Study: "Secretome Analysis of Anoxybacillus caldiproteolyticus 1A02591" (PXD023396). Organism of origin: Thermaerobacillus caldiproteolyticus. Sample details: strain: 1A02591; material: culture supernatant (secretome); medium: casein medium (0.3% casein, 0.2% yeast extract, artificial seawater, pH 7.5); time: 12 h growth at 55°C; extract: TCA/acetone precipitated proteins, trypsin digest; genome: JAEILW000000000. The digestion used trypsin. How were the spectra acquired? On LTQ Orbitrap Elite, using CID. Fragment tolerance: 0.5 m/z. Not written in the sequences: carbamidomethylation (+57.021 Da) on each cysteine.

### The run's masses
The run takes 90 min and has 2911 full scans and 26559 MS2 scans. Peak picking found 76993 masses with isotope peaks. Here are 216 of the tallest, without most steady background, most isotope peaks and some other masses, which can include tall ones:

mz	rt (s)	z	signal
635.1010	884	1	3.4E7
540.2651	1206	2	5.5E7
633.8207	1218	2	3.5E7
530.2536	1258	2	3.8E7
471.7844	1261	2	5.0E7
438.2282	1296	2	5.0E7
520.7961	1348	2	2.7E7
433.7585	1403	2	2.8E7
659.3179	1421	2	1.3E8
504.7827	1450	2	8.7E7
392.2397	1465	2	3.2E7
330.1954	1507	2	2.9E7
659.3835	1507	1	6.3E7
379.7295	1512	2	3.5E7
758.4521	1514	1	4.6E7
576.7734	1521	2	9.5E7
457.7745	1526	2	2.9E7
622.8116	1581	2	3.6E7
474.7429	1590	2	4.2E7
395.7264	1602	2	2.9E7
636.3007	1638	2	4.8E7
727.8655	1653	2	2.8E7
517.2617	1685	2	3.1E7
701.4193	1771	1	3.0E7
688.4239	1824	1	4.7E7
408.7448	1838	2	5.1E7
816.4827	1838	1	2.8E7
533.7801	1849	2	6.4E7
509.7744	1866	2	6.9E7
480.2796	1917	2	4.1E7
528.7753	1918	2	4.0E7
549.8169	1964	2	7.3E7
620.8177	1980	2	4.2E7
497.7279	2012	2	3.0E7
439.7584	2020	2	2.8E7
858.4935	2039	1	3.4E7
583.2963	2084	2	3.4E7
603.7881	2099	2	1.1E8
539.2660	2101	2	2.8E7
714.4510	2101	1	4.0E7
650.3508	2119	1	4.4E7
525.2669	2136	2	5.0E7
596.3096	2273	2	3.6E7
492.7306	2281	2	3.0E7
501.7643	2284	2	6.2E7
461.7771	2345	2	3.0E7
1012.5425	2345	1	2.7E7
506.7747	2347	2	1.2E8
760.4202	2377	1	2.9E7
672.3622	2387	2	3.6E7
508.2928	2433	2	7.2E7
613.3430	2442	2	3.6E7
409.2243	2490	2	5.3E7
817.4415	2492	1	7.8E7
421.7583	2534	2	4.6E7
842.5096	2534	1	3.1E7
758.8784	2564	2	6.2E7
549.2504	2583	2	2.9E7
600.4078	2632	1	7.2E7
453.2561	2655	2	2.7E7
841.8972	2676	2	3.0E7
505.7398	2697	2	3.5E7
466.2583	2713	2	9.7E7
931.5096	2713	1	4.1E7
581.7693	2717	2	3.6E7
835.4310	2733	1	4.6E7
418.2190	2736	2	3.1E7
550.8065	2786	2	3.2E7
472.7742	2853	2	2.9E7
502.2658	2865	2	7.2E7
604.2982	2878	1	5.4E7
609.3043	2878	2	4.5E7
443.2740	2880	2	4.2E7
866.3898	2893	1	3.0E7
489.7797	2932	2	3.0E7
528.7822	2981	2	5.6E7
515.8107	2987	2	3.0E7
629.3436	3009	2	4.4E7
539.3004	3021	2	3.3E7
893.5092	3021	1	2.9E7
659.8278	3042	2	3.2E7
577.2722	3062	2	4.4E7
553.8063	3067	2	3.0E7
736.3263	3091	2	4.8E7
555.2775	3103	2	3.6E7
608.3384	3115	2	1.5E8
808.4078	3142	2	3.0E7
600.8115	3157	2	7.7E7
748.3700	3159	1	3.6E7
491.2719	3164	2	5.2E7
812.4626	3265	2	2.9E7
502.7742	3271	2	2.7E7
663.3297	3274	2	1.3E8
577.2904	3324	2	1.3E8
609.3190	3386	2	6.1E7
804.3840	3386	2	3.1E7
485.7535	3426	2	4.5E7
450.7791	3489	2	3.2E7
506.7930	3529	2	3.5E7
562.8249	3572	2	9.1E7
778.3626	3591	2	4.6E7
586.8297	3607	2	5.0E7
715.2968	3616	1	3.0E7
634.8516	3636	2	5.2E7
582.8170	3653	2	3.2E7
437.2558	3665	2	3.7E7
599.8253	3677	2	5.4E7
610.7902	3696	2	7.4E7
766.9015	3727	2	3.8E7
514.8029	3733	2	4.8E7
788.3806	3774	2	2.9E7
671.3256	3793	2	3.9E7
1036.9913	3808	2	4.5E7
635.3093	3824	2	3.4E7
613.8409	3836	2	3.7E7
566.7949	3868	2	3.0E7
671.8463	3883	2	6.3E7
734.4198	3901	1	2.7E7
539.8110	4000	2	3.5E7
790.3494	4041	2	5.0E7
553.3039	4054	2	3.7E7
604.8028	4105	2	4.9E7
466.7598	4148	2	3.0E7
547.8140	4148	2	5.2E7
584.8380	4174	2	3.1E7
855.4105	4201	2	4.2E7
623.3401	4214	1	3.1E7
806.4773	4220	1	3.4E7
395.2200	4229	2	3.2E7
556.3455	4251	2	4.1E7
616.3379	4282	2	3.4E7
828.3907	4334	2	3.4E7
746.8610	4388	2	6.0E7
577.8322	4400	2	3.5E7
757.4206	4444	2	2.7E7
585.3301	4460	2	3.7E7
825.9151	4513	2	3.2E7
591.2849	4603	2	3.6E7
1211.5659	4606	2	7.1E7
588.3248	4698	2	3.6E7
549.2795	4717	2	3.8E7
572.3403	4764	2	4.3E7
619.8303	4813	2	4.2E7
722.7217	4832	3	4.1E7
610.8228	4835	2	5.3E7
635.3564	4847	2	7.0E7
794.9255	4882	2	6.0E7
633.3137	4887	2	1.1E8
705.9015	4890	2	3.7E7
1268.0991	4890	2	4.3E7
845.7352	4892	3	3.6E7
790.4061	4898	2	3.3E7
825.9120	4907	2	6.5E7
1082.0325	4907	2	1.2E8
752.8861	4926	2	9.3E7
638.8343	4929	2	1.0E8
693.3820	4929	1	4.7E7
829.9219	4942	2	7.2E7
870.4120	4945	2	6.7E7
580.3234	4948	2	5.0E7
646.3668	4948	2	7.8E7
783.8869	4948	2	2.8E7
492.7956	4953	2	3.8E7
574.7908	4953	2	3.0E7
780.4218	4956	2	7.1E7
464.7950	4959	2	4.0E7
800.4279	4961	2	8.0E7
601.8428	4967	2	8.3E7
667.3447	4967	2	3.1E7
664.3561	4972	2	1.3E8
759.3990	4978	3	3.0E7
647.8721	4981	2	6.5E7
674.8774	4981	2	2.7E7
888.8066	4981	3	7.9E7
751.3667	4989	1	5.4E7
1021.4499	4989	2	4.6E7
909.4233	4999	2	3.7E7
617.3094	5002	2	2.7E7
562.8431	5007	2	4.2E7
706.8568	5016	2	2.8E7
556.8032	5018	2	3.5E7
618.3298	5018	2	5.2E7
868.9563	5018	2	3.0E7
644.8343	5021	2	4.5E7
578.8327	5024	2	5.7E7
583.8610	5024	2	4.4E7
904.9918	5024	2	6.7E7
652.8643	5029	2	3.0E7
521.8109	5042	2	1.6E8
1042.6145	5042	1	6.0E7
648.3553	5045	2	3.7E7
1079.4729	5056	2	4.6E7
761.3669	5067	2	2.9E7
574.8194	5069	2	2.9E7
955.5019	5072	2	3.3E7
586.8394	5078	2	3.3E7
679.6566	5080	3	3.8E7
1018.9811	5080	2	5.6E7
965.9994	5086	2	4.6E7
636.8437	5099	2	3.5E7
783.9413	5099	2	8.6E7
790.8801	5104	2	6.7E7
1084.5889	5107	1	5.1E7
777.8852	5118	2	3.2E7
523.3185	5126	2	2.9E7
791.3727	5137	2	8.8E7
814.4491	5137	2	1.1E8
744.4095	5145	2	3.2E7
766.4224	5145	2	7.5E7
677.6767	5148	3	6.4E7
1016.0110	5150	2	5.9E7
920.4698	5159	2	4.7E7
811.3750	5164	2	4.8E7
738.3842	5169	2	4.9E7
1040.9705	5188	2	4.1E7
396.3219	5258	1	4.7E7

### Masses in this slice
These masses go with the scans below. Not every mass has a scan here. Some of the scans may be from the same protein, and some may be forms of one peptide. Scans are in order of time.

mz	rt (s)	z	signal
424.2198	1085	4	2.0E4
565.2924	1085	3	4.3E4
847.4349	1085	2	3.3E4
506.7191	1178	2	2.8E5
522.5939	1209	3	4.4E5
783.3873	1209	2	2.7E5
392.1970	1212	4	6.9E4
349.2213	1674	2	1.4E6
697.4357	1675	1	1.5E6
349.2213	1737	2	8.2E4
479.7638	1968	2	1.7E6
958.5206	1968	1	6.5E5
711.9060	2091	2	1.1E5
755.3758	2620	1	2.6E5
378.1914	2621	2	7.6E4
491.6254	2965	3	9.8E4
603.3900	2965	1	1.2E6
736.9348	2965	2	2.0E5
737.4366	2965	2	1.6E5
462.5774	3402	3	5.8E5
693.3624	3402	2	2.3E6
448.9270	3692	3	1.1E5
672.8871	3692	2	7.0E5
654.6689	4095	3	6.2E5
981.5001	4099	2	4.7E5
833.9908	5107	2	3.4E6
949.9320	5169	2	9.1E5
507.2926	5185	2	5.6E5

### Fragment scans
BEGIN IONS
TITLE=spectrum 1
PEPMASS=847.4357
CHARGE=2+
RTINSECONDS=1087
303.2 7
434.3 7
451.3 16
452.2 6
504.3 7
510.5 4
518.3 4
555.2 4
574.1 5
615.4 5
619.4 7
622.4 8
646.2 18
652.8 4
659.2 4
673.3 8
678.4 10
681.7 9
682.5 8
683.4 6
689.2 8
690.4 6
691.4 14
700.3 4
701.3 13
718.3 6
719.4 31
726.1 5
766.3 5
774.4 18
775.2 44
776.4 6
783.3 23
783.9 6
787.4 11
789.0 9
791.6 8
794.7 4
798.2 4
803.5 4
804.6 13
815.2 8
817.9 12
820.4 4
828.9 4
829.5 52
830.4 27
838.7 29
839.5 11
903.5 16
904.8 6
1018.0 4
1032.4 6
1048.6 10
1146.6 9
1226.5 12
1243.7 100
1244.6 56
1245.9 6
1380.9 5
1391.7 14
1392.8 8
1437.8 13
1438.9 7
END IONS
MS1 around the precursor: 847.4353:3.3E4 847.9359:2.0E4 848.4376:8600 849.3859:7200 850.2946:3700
First choice: KQGHPNEKETLEGAR
How sure: 0.99
Competing matches: -
Annotation:
m/z 303.2: y3
m/z 434.3: b4-NH3
m/z 451.3: b4
m/z 574.1: y10++
m/z 622.4: y11++
m/z 646.2: y6
m/z 719.4: y13++
m/z 774.4: b7-NH3 or y14-H2O++
m/z 775.2: y7
m/z 838.7: p-H2O++
m/z 903.5: y8
m/z 1032.4: y9
m/z 1048.6: b9
m/z 1146.6: y10
m/z 1226.5: y11-NH3
m/z 1243.7: y11
m/z 1244.6: y11 M+1
m/z 1391.7: b12
m/z 1392.8: b12 M+1
m/z 1437.8: y13
m/z 1438.9: y13 M+1

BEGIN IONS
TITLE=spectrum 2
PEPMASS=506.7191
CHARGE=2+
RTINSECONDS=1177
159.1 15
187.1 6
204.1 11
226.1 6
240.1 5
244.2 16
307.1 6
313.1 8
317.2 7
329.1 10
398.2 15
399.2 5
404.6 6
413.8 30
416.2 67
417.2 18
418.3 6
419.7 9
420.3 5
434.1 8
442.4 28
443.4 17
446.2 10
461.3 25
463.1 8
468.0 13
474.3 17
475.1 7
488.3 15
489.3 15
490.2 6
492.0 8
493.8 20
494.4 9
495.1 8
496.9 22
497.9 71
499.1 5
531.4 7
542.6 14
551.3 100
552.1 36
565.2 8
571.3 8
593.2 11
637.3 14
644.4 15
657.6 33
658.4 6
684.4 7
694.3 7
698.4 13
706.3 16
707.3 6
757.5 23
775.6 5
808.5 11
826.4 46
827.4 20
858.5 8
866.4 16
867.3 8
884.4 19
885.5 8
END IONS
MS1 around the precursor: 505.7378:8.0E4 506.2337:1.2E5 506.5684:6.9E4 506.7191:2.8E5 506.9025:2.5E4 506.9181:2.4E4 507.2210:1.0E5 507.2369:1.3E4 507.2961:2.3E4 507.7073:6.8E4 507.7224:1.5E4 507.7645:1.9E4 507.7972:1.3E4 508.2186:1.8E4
First choice: not identified

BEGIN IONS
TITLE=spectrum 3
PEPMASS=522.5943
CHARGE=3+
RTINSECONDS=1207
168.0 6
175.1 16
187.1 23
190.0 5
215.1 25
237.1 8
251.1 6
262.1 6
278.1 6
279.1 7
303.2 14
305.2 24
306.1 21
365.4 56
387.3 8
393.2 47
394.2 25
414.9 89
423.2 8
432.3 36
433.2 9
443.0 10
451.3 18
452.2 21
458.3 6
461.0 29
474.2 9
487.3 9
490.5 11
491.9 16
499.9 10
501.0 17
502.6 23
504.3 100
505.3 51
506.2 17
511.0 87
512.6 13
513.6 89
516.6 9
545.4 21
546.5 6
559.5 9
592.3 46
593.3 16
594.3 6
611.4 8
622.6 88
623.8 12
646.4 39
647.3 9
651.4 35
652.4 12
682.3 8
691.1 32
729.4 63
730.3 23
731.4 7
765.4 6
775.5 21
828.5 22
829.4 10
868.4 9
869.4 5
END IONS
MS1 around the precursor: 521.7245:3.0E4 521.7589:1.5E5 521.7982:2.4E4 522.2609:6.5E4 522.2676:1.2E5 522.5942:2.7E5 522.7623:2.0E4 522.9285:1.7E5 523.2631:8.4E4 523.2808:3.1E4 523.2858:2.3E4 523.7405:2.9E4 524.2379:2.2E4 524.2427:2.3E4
Against scan 1, this peptide measures about 128.10 Da lighter. Recurring here: scan 1's y3, y6, y7 and y11++.
First choice: QGHPNEKETLEGAR
How sure: 0.99
Competing matches: -
Annotation:
m/z 168.0: b2-H2O
m/z 175.1: y1
m/z 303.2: y3
m/z 305.2: b3-H2O
m/z 387.3: b7-H2O++
m/z 432.3: y4
m/z 433.2: y4 M+1
m/z 461.0: b8++ or y12+++
m/z 545.4: y5
m/z 546.5: y5 M+1
m/z 622.6: y11++
m/z 646.4: y6
m/z 647.3: y6 M+1
m/z 691.1: y12++
m/z 775.5: y7

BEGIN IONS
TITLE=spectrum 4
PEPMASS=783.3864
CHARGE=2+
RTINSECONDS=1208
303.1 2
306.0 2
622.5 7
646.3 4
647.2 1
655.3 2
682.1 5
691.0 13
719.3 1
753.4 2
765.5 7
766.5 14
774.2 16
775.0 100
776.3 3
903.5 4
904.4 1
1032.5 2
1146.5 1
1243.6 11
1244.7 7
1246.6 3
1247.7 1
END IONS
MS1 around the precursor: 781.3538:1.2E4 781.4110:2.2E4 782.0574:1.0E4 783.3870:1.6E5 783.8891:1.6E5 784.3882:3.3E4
The same neutral mass as scan 3, at another charge and at about the same time. Shared peaks include scan 3's y3, y11++ and y12++.
First choice: QGHPNEKETLEGAR
How sure: 0.99
Competing matches: -
Annotation:
m/z 303.1: y3
m/z 306.0: b3-NH3
m/z 622.5: y11++
m/z 691.0: y12++
m/z 1032.5: y9
m/z 1146.5: y10
m/z 1243.6: y11
m/z 1244.7: y11 M+1
m/z 1246.6: b11-NH3
m/z 1247.7: b11-NH3 M+1

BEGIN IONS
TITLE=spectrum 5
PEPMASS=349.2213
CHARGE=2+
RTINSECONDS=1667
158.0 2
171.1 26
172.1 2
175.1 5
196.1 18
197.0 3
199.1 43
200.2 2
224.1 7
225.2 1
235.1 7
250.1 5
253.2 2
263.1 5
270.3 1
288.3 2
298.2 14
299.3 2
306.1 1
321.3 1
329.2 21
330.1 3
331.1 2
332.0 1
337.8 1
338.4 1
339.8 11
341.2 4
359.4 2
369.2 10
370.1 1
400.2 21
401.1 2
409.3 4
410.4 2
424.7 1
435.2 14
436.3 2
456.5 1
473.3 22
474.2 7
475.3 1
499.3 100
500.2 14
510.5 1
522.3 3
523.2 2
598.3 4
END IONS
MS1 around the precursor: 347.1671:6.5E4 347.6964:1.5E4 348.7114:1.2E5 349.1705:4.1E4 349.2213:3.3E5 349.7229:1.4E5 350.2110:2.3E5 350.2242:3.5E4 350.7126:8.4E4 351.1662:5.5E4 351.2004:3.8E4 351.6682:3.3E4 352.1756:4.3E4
First choice: VVVAGPR
How sure: 0.99
Competing matches: -
Annotation:
m/z 171.1: a2
m/z 175.1: y1
m/z 199.1: b2
m/z 250.1: y5++
m/z 298.2: b3
m/z 329.2: y3
m/z 369.2: b4
m/z 370.1: b4 M+1
m/z 400.2: y4
m/z 401.1: y4 M+1
m/z 499.3: y5
m/z 500.2: y5 M+1
m/z 598.3: y6

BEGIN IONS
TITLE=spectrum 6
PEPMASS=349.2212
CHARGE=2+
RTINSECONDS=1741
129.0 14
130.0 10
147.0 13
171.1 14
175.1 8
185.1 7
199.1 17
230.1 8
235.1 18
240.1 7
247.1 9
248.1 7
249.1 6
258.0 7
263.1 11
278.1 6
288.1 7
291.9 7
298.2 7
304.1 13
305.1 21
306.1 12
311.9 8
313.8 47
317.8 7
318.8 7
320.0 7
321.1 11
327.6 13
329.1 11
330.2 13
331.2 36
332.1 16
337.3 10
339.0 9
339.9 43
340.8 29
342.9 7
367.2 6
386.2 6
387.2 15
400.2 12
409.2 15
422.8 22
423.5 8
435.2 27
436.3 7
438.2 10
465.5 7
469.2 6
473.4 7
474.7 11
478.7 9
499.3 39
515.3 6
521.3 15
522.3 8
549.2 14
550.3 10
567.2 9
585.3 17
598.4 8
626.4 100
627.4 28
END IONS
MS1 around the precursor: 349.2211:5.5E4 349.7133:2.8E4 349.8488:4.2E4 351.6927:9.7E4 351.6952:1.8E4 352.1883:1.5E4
Same precursor as scan 5. Recurring here: that scan's b2, b3, y1, y3, y4, y5 and y6.
First choice: VVVAGPR
How sure: 0.95
Competing matches: -
Annotation:
m/z 171.1: a2
m/z 175.1: y1
m/z 199.1: b2
m/z 298.2: b3
m/z 329.1: y3
m/z 339.9: p-H2O++
m/z 400.2: y4
m/z 499.3: y5
m/z 598.4: y6

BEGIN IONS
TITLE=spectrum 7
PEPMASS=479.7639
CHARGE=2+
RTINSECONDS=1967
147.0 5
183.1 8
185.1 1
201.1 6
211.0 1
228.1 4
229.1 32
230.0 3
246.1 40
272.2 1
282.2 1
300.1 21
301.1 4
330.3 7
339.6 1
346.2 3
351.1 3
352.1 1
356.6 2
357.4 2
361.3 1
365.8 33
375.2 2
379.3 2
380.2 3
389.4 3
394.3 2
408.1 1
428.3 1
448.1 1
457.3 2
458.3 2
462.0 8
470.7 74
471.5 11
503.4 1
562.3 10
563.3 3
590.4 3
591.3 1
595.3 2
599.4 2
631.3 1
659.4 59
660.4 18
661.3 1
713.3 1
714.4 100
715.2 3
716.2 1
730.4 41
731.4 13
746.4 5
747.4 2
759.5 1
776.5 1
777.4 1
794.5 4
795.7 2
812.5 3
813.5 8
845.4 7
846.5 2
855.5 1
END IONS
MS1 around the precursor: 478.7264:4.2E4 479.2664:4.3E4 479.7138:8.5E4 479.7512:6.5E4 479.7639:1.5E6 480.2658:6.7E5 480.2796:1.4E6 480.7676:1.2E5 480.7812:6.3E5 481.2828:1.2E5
First choice: LDAPSGTAVK
How sure: 0.90
Competing matches: -
Annotation:
m/z 147.0: y1
m/z 201.1: a2
m/z 228.1: y2-H2O
m/z 229.1: b2
m/z 246.1: y2
m/z 300.1: b3
m/z 330.3: y7++
m/z 365.8: y8++
m/z 457.3: y5-H2O
m/z 470.7: p-H2O++
m/z 562.3: y6
m/z 563.3: y6 M+1
m/z 659.4: y7
m/z 660.4: y7 M+1
m/z 730.4: y8
m/z 731.4: y8 M+1
m/z 794.5: b9-H2O
m/z 812.5: b9
m/z 845.4: y9
m/z 846.5: y9 M+1

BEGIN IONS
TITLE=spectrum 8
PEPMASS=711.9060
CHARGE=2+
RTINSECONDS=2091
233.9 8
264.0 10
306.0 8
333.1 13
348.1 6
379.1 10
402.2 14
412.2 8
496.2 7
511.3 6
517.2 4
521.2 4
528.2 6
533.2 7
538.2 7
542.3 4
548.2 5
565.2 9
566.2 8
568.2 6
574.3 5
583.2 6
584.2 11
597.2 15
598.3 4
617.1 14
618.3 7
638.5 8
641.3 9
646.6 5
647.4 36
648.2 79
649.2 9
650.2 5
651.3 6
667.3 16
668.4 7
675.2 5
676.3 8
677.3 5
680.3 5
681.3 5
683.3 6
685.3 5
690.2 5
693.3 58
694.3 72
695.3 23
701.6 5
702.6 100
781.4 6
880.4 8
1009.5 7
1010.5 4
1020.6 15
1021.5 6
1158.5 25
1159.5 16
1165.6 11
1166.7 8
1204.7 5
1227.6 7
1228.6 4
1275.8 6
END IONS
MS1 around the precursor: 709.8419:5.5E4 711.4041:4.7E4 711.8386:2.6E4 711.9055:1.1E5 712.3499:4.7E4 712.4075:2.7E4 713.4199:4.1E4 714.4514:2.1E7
First choice: unknown

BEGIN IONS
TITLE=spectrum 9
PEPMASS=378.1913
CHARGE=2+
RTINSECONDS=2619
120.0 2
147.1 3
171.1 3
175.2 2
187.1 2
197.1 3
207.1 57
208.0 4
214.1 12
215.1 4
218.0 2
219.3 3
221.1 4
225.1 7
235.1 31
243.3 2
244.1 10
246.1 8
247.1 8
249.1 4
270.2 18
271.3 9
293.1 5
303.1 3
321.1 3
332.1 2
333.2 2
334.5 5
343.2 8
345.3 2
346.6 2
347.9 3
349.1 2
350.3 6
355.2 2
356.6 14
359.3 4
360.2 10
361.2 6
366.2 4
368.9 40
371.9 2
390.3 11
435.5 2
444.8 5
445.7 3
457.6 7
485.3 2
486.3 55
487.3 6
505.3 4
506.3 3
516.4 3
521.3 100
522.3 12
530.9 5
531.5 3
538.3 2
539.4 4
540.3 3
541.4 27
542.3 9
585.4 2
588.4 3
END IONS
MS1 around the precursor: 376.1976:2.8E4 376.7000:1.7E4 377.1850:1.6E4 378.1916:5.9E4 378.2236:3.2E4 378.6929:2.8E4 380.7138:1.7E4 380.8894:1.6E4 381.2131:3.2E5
First choice: SFMSGVK
How sure: 0.99
Competing matches: -
Annotation:
m/z 120.0: imm. F
m/z 147.1: y1
m/z 207.1: a2
m/z 235.1: b2
m/z 246.1: y2
m/z 303.1: y3
m/z 366.2: b3
m/z 368.9: p-H2O++
m/z 390.3: y4
m/z 521.3: y5
m/z 522.3: y5 M+1

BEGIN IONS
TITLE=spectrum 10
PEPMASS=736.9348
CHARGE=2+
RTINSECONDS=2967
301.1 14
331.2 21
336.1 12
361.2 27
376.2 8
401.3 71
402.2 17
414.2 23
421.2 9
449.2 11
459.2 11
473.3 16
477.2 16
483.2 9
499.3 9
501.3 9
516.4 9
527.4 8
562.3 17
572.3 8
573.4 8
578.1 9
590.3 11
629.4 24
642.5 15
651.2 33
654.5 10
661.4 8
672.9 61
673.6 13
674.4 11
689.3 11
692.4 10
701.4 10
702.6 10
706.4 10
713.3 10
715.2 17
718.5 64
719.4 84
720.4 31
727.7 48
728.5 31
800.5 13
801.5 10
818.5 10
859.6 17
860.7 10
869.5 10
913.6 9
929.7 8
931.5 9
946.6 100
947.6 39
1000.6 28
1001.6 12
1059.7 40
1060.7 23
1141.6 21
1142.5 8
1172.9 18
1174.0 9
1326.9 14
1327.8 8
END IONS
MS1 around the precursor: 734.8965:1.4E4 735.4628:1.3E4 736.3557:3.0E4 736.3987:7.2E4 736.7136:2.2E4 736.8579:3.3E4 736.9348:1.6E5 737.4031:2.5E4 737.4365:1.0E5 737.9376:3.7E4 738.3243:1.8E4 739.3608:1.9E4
First choice: TAQLISMVRPTKK
How sure: 0.99
Competing matches: -
Annotation:
m/z 301.1: b3
m/z 376.2: y3
m/z 414.2: b4
m/z 473.3: y4
m/z 499.3: a5
m/z 527.4: b5
m/z 629.4: y5
m/z 651.2: y11++
m/z 727.7: p-H2O++
m/z 728.5: y6
m/z 859.6: y7
m/z 860.7: y7 M+1
m/z 946.6: y8
m/z 947.6: y8 M+1
m/z 1000.6: b9
m/z 1001.6: b9 M+1
m/z 1059.7: y9
m/z 1060.7: y9 M+1
m/z 1326.9: b12
m/z 1327.8: b12 M+1

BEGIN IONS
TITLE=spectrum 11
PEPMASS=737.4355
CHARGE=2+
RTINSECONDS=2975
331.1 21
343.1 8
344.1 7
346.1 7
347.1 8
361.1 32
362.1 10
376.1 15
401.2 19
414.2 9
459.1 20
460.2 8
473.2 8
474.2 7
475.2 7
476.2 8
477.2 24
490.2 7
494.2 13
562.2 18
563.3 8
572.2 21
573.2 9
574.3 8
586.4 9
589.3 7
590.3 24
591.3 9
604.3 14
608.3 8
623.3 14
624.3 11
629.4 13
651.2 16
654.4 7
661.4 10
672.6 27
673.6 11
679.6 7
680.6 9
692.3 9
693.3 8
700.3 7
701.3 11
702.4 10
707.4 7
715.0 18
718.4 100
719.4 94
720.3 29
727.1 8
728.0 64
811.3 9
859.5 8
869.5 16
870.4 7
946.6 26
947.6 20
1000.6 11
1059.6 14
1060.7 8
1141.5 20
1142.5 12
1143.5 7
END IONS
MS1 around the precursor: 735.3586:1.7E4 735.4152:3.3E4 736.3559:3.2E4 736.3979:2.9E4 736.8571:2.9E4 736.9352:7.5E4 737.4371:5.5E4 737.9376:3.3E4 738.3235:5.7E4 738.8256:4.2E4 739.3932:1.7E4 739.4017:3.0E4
First choice: TAQLISMVRPTKK with an M+1 precursor
How sure: 0.99
Competing matches: -
Annotation:
m/z 414.2: b4
m/z 586.4: a6
m/z 629.4: y5
m/z 651.2: y11++
m/z 728.0: p-H2O++
m/z 859.5: y7
m/z 946.6: y8
m/z 947.6: y8 M+1
m/z 1000.6: b9
m/z 1059.6: y9
m/z 1060.7: y9 M+1

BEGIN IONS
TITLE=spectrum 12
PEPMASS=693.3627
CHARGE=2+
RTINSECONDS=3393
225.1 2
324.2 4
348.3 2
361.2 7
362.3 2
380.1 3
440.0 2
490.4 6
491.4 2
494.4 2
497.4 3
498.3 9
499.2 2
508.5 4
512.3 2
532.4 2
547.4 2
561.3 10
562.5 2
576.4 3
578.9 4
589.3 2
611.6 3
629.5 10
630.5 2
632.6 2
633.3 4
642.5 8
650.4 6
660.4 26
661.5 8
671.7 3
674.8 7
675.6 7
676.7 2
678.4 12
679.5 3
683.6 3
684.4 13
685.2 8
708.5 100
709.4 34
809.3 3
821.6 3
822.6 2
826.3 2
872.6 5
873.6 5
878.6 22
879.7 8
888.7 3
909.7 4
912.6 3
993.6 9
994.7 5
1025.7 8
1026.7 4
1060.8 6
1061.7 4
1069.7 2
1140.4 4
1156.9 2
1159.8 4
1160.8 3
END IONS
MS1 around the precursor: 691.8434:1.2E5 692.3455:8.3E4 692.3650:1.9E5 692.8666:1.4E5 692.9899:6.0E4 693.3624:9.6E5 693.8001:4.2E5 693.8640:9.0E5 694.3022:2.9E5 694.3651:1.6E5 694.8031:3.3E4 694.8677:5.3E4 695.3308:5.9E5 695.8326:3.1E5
First choice: GATYDGIPIHSVR
How sure: 0.99
Competing matches: -
Annotation:
m/z 361.2: y3
m/z 362.3: y3 M+1
m/z 490.4: b5-H2O
m/z 491.4: b5-H2O M+1
m/z 497.4: y9++
m/z 498.3: y4
m/z 499.2: y4 M+1
m/z 578.9: y10++
m/z 629.5: y11++
m/z 650.4: a7
m/z 660.4: b7-H2O
m/z 661.5: b7-H2O M+1
m/z 678.4: b7
m/z 679.5: b7 M+1
m/z 684.4: p-H2O++
m/z 708.5: y6
m/z 709.4: y6 M+1
m/z 821.6: y7
m/z 878.6: y8
m/z 879.7: y8 M+1
m/z 993.6: y9
m/z 994.7: y9 M+1
m/z 1025.7: b10
m/z 1026.7: b10 M+1

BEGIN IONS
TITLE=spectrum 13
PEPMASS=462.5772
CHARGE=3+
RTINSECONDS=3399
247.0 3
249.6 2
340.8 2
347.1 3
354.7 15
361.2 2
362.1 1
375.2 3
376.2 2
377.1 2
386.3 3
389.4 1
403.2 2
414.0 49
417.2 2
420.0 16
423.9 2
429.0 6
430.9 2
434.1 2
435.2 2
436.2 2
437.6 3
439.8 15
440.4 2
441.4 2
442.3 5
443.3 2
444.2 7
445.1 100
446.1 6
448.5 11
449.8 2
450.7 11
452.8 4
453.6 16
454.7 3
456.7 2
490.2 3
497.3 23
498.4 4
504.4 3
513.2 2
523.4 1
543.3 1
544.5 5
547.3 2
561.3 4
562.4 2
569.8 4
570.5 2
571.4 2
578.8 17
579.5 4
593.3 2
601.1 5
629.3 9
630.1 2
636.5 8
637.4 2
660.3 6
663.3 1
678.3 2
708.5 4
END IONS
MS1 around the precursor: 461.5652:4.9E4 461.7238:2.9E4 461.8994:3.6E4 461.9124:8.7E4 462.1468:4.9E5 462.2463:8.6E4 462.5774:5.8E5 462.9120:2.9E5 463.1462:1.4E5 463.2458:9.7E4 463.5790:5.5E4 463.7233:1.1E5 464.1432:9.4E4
The same neutral mass as scan 12, in a different charge state and at about the same time. The peaks in common include that scan's y3, y6, y9++, y10++ and y11++.
First choice: GATYDGIPIHSVR
How sure: 0.99
Competing matches: -
Annotation:
m/z 354.7: y6++
m/z 361.2: y3
m/z 375.2: b4-H2O
m/z 414.0: y11-H2O+++
m/z 420.0: y11+++
m/z 439.8: y8++
m/z 445.1: b9++
m/z 490.2: b5-H2O
m/z 497.3: y9++
m/z 578.8: y10++
m/z 629.3: y11++
m/z 708.5: y6

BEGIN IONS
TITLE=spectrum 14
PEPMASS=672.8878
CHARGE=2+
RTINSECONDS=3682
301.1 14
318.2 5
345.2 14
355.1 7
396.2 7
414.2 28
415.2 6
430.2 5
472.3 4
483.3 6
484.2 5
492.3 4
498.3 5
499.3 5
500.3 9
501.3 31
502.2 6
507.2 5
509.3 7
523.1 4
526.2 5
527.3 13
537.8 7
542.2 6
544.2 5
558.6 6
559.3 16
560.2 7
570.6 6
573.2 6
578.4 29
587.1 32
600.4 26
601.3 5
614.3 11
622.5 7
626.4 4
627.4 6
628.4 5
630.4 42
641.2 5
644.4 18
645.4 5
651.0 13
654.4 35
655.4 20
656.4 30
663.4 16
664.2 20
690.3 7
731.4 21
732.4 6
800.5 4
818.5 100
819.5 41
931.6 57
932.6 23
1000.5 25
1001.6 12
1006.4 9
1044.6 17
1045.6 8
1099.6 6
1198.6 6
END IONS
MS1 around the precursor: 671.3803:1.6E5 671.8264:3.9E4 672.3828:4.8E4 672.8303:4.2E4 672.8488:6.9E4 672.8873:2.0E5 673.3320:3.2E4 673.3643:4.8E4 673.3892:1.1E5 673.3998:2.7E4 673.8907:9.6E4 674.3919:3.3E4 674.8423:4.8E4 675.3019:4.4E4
Compared with scan 10, this peptide measures about 128.09 Da lighter. Shared peaks include scan 10's b3, b4, b5 and b9. Shifted by that mass: that scan's b12 to 1198.6 (b11 here), y4 to 345.2 (y3 here), y5 to 501.3 (y4 here), y6 to 600.4 (y5 here), y7 to 731.4 (y6 here).
First choice: TAQLISMVRPTK
How sure: 0.99
Competing matches: -
Annotation:
m/z 301.1: b3
m/z 345.2: y3
m/z 396.2: b4-H2O
m/z 414.2: b4
m/z 415.2: b4 M+1
m/z 483.3: y4-H2O
m/z 499.3: a5
m/z 501.3: y4
m/z 502.2: y4 M+1
m/z 509.3: b5-H2O
m/z 527.3: b5
m/z 587.1: y10++
m/z 600.4: y5
m/z 601.3: y5 M+1
m/z 614.3: b6
m/z 622.5: y11++
m/z 731.4: y6
m/z 732.4: y6 M+1
m/z 800.5: y7-H2O
m/z 818.5: y7
m/z 819.5: y7 M+1
m/z 931.6: y8
m/z 932.6: y8 M+1
m/z 1000.5: b9
m/z 1001.6: b9 M+1
m/z 1044.6: y9
m/z 1045.6: y9 M+1
m/z 1198.6: b11

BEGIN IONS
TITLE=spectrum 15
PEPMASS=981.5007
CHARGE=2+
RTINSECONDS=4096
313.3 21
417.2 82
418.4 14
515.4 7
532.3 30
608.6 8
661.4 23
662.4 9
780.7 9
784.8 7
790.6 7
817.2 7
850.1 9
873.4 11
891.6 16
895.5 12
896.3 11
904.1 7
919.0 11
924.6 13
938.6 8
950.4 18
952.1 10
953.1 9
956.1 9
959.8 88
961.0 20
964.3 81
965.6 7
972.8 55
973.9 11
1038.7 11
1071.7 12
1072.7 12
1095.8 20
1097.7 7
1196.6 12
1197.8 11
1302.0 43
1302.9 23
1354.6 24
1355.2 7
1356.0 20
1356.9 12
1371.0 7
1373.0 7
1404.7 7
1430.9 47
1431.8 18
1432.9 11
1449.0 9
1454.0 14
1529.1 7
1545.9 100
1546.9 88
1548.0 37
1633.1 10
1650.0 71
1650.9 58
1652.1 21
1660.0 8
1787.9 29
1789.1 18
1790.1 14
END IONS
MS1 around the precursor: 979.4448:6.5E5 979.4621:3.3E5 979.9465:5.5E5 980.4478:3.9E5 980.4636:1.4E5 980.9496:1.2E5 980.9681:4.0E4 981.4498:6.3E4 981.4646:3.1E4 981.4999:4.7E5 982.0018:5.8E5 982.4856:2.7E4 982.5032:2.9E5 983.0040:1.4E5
First choice: GVRPVVGTTGFTEEDLER
How sure: 0.99
Competing matches: -
Annotation:
m/z 313.3: b3
m/z 417.2: y3
m/z 418.4: y3 M+1
m/z 515.4: y4-NH3
m/z 532.3: y4
m/z 608.6: b6
m/z 661.4: y5
m/z 662.4: y5 M+1
m/z 790.6: y6
m/z 873.4: y7-H2O
m/z 891.6: y7
m/z 924.6: b10
m/z 972.8: p-H2O++
m/z 1038.7: y8
m/z 1071.7: b11
m/z 1095.8: y9
m/z 1196.6: y10
m/z 1302.0: b13
m/z 1302.9: b13 M+1
m/z 1354.6: y12
m/z 1430.9: b14
m/z 1431.8: b14 M+1
m/z 1454.0: y13
m/z 1529.1: b15-NH3
m/z 1545.9: b15
m/z 1546.9: b15 M+1
m/z 1650.0: y15
m/z 1650.9: y15 M+1
m/z 1787.9: b17

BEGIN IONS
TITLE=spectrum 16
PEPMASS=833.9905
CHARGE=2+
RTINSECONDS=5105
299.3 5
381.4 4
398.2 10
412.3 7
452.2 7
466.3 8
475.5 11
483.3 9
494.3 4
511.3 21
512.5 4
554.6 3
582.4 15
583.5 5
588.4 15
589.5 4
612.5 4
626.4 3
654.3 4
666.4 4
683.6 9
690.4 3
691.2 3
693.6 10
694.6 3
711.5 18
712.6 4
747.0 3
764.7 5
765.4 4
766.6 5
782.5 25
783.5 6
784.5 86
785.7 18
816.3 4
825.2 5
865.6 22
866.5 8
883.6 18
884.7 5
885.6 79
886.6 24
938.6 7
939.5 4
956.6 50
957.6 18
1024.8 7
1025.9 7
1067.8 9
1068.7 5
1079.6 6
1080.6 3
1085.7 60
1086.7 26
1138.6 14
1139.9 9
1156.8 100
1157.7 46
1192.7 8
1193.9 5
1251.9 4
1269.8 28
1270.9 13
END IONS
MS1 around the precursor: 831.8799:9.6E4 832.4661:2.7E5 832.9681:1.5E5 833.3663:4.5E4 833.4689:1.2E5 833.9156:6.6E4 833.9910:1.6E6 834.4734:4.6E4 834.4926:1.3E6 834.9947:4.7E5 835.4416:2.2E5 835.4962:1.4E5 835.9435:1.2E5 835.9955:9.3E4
First choice: VGLQIAEATPVIGTAVK
How sure: 0.99
Competing matches: -
Annotation:
m/z 299.3: y3-H2O
m/z 381.4: b4-NH3
m/z 398.2: b4
m/z 475.5: y5
m/z 483.3: a5
m/z 494.3: b5-NH3
m/z 511.3: b5
m/z 512.5: b5 M+1
m/z 582.4: b6
m/z 583.5: b6 M+1
m/z 588.4: y6
m/z 589.5: y6 M+1
m/z 683.6: a7
m/z 693.6: b7-H2O
m/z 694.6: b7-H2O M+1
m/z 711.5: b7
m/z 712.6: b7 M+1
m/z 765.4: b8-NH3
m/z 766.6: y8-H2O
m/z 782.5: b8
m/z 783.5: b8 M+1
m/z 784.5: y8
m/z 785.7: y8 M+1
m/z 825.2: p-H2O++
m/z 865.6: b9-H2O
m/z 883.6: b9
m/z 884.7: b9 M+1
m/z 885.6: y9
m/z 886.6: y9 M+1
m/z 938.6: y10-H2O
m/z 939.5: y10-H2O M+1
m/z 956.6: y10
m/z 957.6: y10 M+1
m/z 1079.6: b11
m/z 1080.6: b11 M+1
m/z 1085.7: y11
m/z 1086.7: y11 M+1
m/z 1138.6: y12-H2O
m/z 1156.8: y12
m/z 1157.7: y12 M+1
m/z 1192.7: b12
m/z 1269.8: y13
m/z 1270.9: y13 M+1

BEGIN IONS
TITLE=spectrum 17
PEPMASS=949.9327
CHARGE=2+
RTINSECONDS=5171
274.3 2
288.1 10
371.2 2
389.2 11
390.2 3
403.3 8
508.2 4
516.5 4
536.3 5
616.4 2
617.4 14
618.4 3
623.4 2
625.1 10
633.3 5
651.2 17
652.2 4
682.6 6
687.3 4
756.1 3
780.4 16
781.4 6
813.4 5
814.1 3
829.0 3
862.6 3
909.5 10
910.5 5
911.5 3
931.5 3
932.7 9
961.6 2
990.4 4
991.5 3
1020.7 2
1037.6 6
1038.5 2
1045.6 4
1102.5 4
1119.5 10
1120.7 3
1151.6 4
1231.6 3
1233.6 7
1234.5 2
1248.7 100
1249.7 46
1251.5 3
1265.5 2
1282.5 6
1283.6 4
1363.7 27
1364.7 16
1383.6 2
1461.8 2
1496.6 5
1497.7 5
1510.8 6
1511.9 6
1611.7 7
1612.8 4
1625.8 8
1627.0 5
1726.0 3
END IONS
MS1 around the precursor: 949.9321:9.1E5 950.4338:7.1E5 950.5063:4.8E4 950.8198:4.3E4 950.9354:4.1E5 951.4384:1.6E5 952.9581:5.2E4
First choice: SWDFDPNQEYTLDIR
How sure: 0.99
Competing matches: -
Annotation:
m/z 288.1: y2
m/z 371.2: b3-H2O
m/z 389.2: b3
m/z 390.2: b3 M+1
m/z 403.3: y3
m/z 508.2: a4
m/z 536.3: b4
m/z 617.4: y5
m/z 618.4: y5 M+1
m/z 623.4: a5
m/z 625.1: y10++
m/z 633.3: b5-H2O
m/z 651.2: b5
m/z 652.2: b5 M+1
m/z 682.6: y11++
m/z 756.1: y12++
m/z 780.4: y6
m/z 781.4: y6 M+1
m/z 813.4: y13++
m/z 909.5: y7
m/z 910.5: y7 M+1
m/z 990.4: b8
m/z 991.5: b8 M+1
m/z 1037.6: y8
m/z 1038.5: y8 M+1
m/z 1102.5: b9-NH3
m/z 1119.5: b9
m/z 1151.6: y9
m/z 1231.6: y10-NH3
m/z 1248.7: y10
m/z 1249.7: y10 M+1
m/z 1265.5: b10-NH3
m/z 1282.5: b10
m/z 1283.6: b10 M+1
m/z 1363.7: y11
m/z 1364.7: y11 M+1
m/z 1383.6: b11
m/z 1496.6: b12
m/z 1497.7: b12 M+1
m/z 1510.8: y12
m/z 1511.9: y12 M+1
m/z 1611.7: b13
m/z 1612.8: b13 M+1
m/z 1625.8: y13
m/z 1627.0: y13 M+1

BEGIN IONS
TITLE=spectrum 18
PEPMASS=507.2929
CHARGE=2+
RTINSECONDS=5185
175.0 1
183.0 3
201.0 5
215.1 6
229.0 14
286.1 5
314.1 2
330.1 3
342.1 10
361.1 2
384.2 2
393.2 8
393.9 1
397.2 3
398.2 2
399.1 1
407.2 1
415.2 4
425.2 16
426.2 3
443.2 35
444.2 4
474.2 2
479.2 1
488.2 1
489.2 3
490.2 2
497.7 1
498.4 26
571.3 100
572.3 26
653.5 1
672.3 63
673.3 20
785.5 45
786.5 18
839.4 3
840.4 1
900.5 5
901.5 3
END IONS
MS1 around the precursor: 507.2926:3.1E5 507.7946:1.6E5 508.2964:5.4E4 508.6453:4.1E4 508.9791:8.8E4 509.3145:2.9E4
First choice: LDITPLWR
How sure: 0.99
Competing matches: -
Annotation:
m/z 201.0: a2
m/z 229.0: b2
m/z 286.1: y4++
m/z 314.1: a3
m/z 342.1: b3
m/z 361.1: y2
m/z 384.2: y6-H2O++
m/z 393.2: y6++
m/z 415.2: a4
m/z 425.2: b4-H2O
m/z 426.2: b4-H2O M+1
m/z 443.2: b4
m/z 444.2: b4 M+1
m/z 474.2: y3
m/z 498.4: p-H2O++
m/z 571.3: y4
m/z 572.3: y4 M+1
m/z 672.3: y5
m/z 673.3: y5 M+1
m/z 785.5: y6
m/z 786.5: y6 M+1
m/z 839.4: b7
m/z 840.4: b7 M+1
m/z 900.5: y7
m/z 901.5: y7 M+1

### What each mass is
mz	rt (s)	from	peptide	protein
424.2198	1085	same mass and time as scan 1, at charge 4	KQGHPNEKETLEGAR	dapB
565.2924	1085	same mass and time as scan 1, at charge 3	KQGHPNEKETLEGAR	dapB
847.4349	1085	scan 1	KQGHPNEKETLEGAR	dapB
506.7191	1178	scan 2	unknown	-
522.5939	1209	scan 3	QGHPNEKETLEGAR	dapB
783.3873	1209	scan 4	QGHPNEKETLEGAR	dapB
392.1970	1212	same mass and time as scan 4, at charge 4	QGHPNEKETLEGAR	dapB
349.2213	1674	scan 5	VVVAGPR	dapB
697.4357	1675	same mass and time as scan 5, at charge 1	VVVAGPR	dapB
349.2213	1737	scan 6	VVVAGPR	dapB
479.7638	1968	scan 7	LDAPSGTAVK	dapB
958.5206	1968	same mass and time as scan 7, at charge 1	LDAPSGTAVK	dapB
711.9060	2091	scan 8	unknown	-
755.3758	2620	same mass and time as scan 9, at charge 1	SFMSGVK	dapB
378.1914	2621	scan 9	SFMSGVK	dapB
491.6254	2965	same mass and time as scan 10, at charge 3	TAQLISMVRPTKK	dapB
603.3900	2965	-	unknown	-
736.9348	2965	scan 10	TAQLISMVRPTKK	dapB
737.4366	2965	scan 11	TAQLISMVRPTKK with an M+1 precursor	dapB
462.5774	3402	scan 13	GATYDGIPIHSVR	dapB
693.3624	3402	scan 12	GATYDGIPIHSVR	dapB
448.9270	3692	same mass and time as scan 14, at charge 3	TAQLISMVRPTK	dapB
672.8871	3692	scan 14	TAQLISMVRPTK	dapB
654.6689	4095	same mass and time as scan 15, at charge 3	GVRPVVGTTGFTEEDLER	dapB
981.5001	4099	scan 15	GVRPVVGTTGFTEEDLER	dapB
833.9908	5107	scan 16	VGLQIAEATPVIGTAVK	Menaquinol:cytochrome c reductase cytochrome b subunit (A0A7W0C0A6)
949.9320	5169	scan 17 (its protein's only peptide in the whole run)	SWDFDPNQEYTLDIR	Peptidase C-terminal archaeal/bacterial domain-containing protein (A0A7V9Z919) (rests on one peptide)
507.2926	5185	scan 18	LDITPLWR	Menaquinol:cytochrome c reductase cytochrome b subunit (A0A7W0C0A6)

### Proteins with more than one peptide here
- Scans 1, 3, 4, 5, 6, 7, 9, 10, 11, 12, 13, 14 and 15: 9 peptides of 4-hydroxy-tetrahydrodipicolinate reductase (dapB, A0A7V9Z6Y3, Thermaerobacillus caldiproteolyticus). These scans cover residues 6-12, 93-110, 160-209 and 239-245 of its 266 residues.
- Scans 16 and 18: 2 peptides of Menaquinol:cytochrome c reductase cytochrome b subunit (HNR31_001822, A0A7W0C0A6, Thermaerobacillus caldiproteolyticus). These scans cover residues 13-20 and 158-174 of its 224 residues.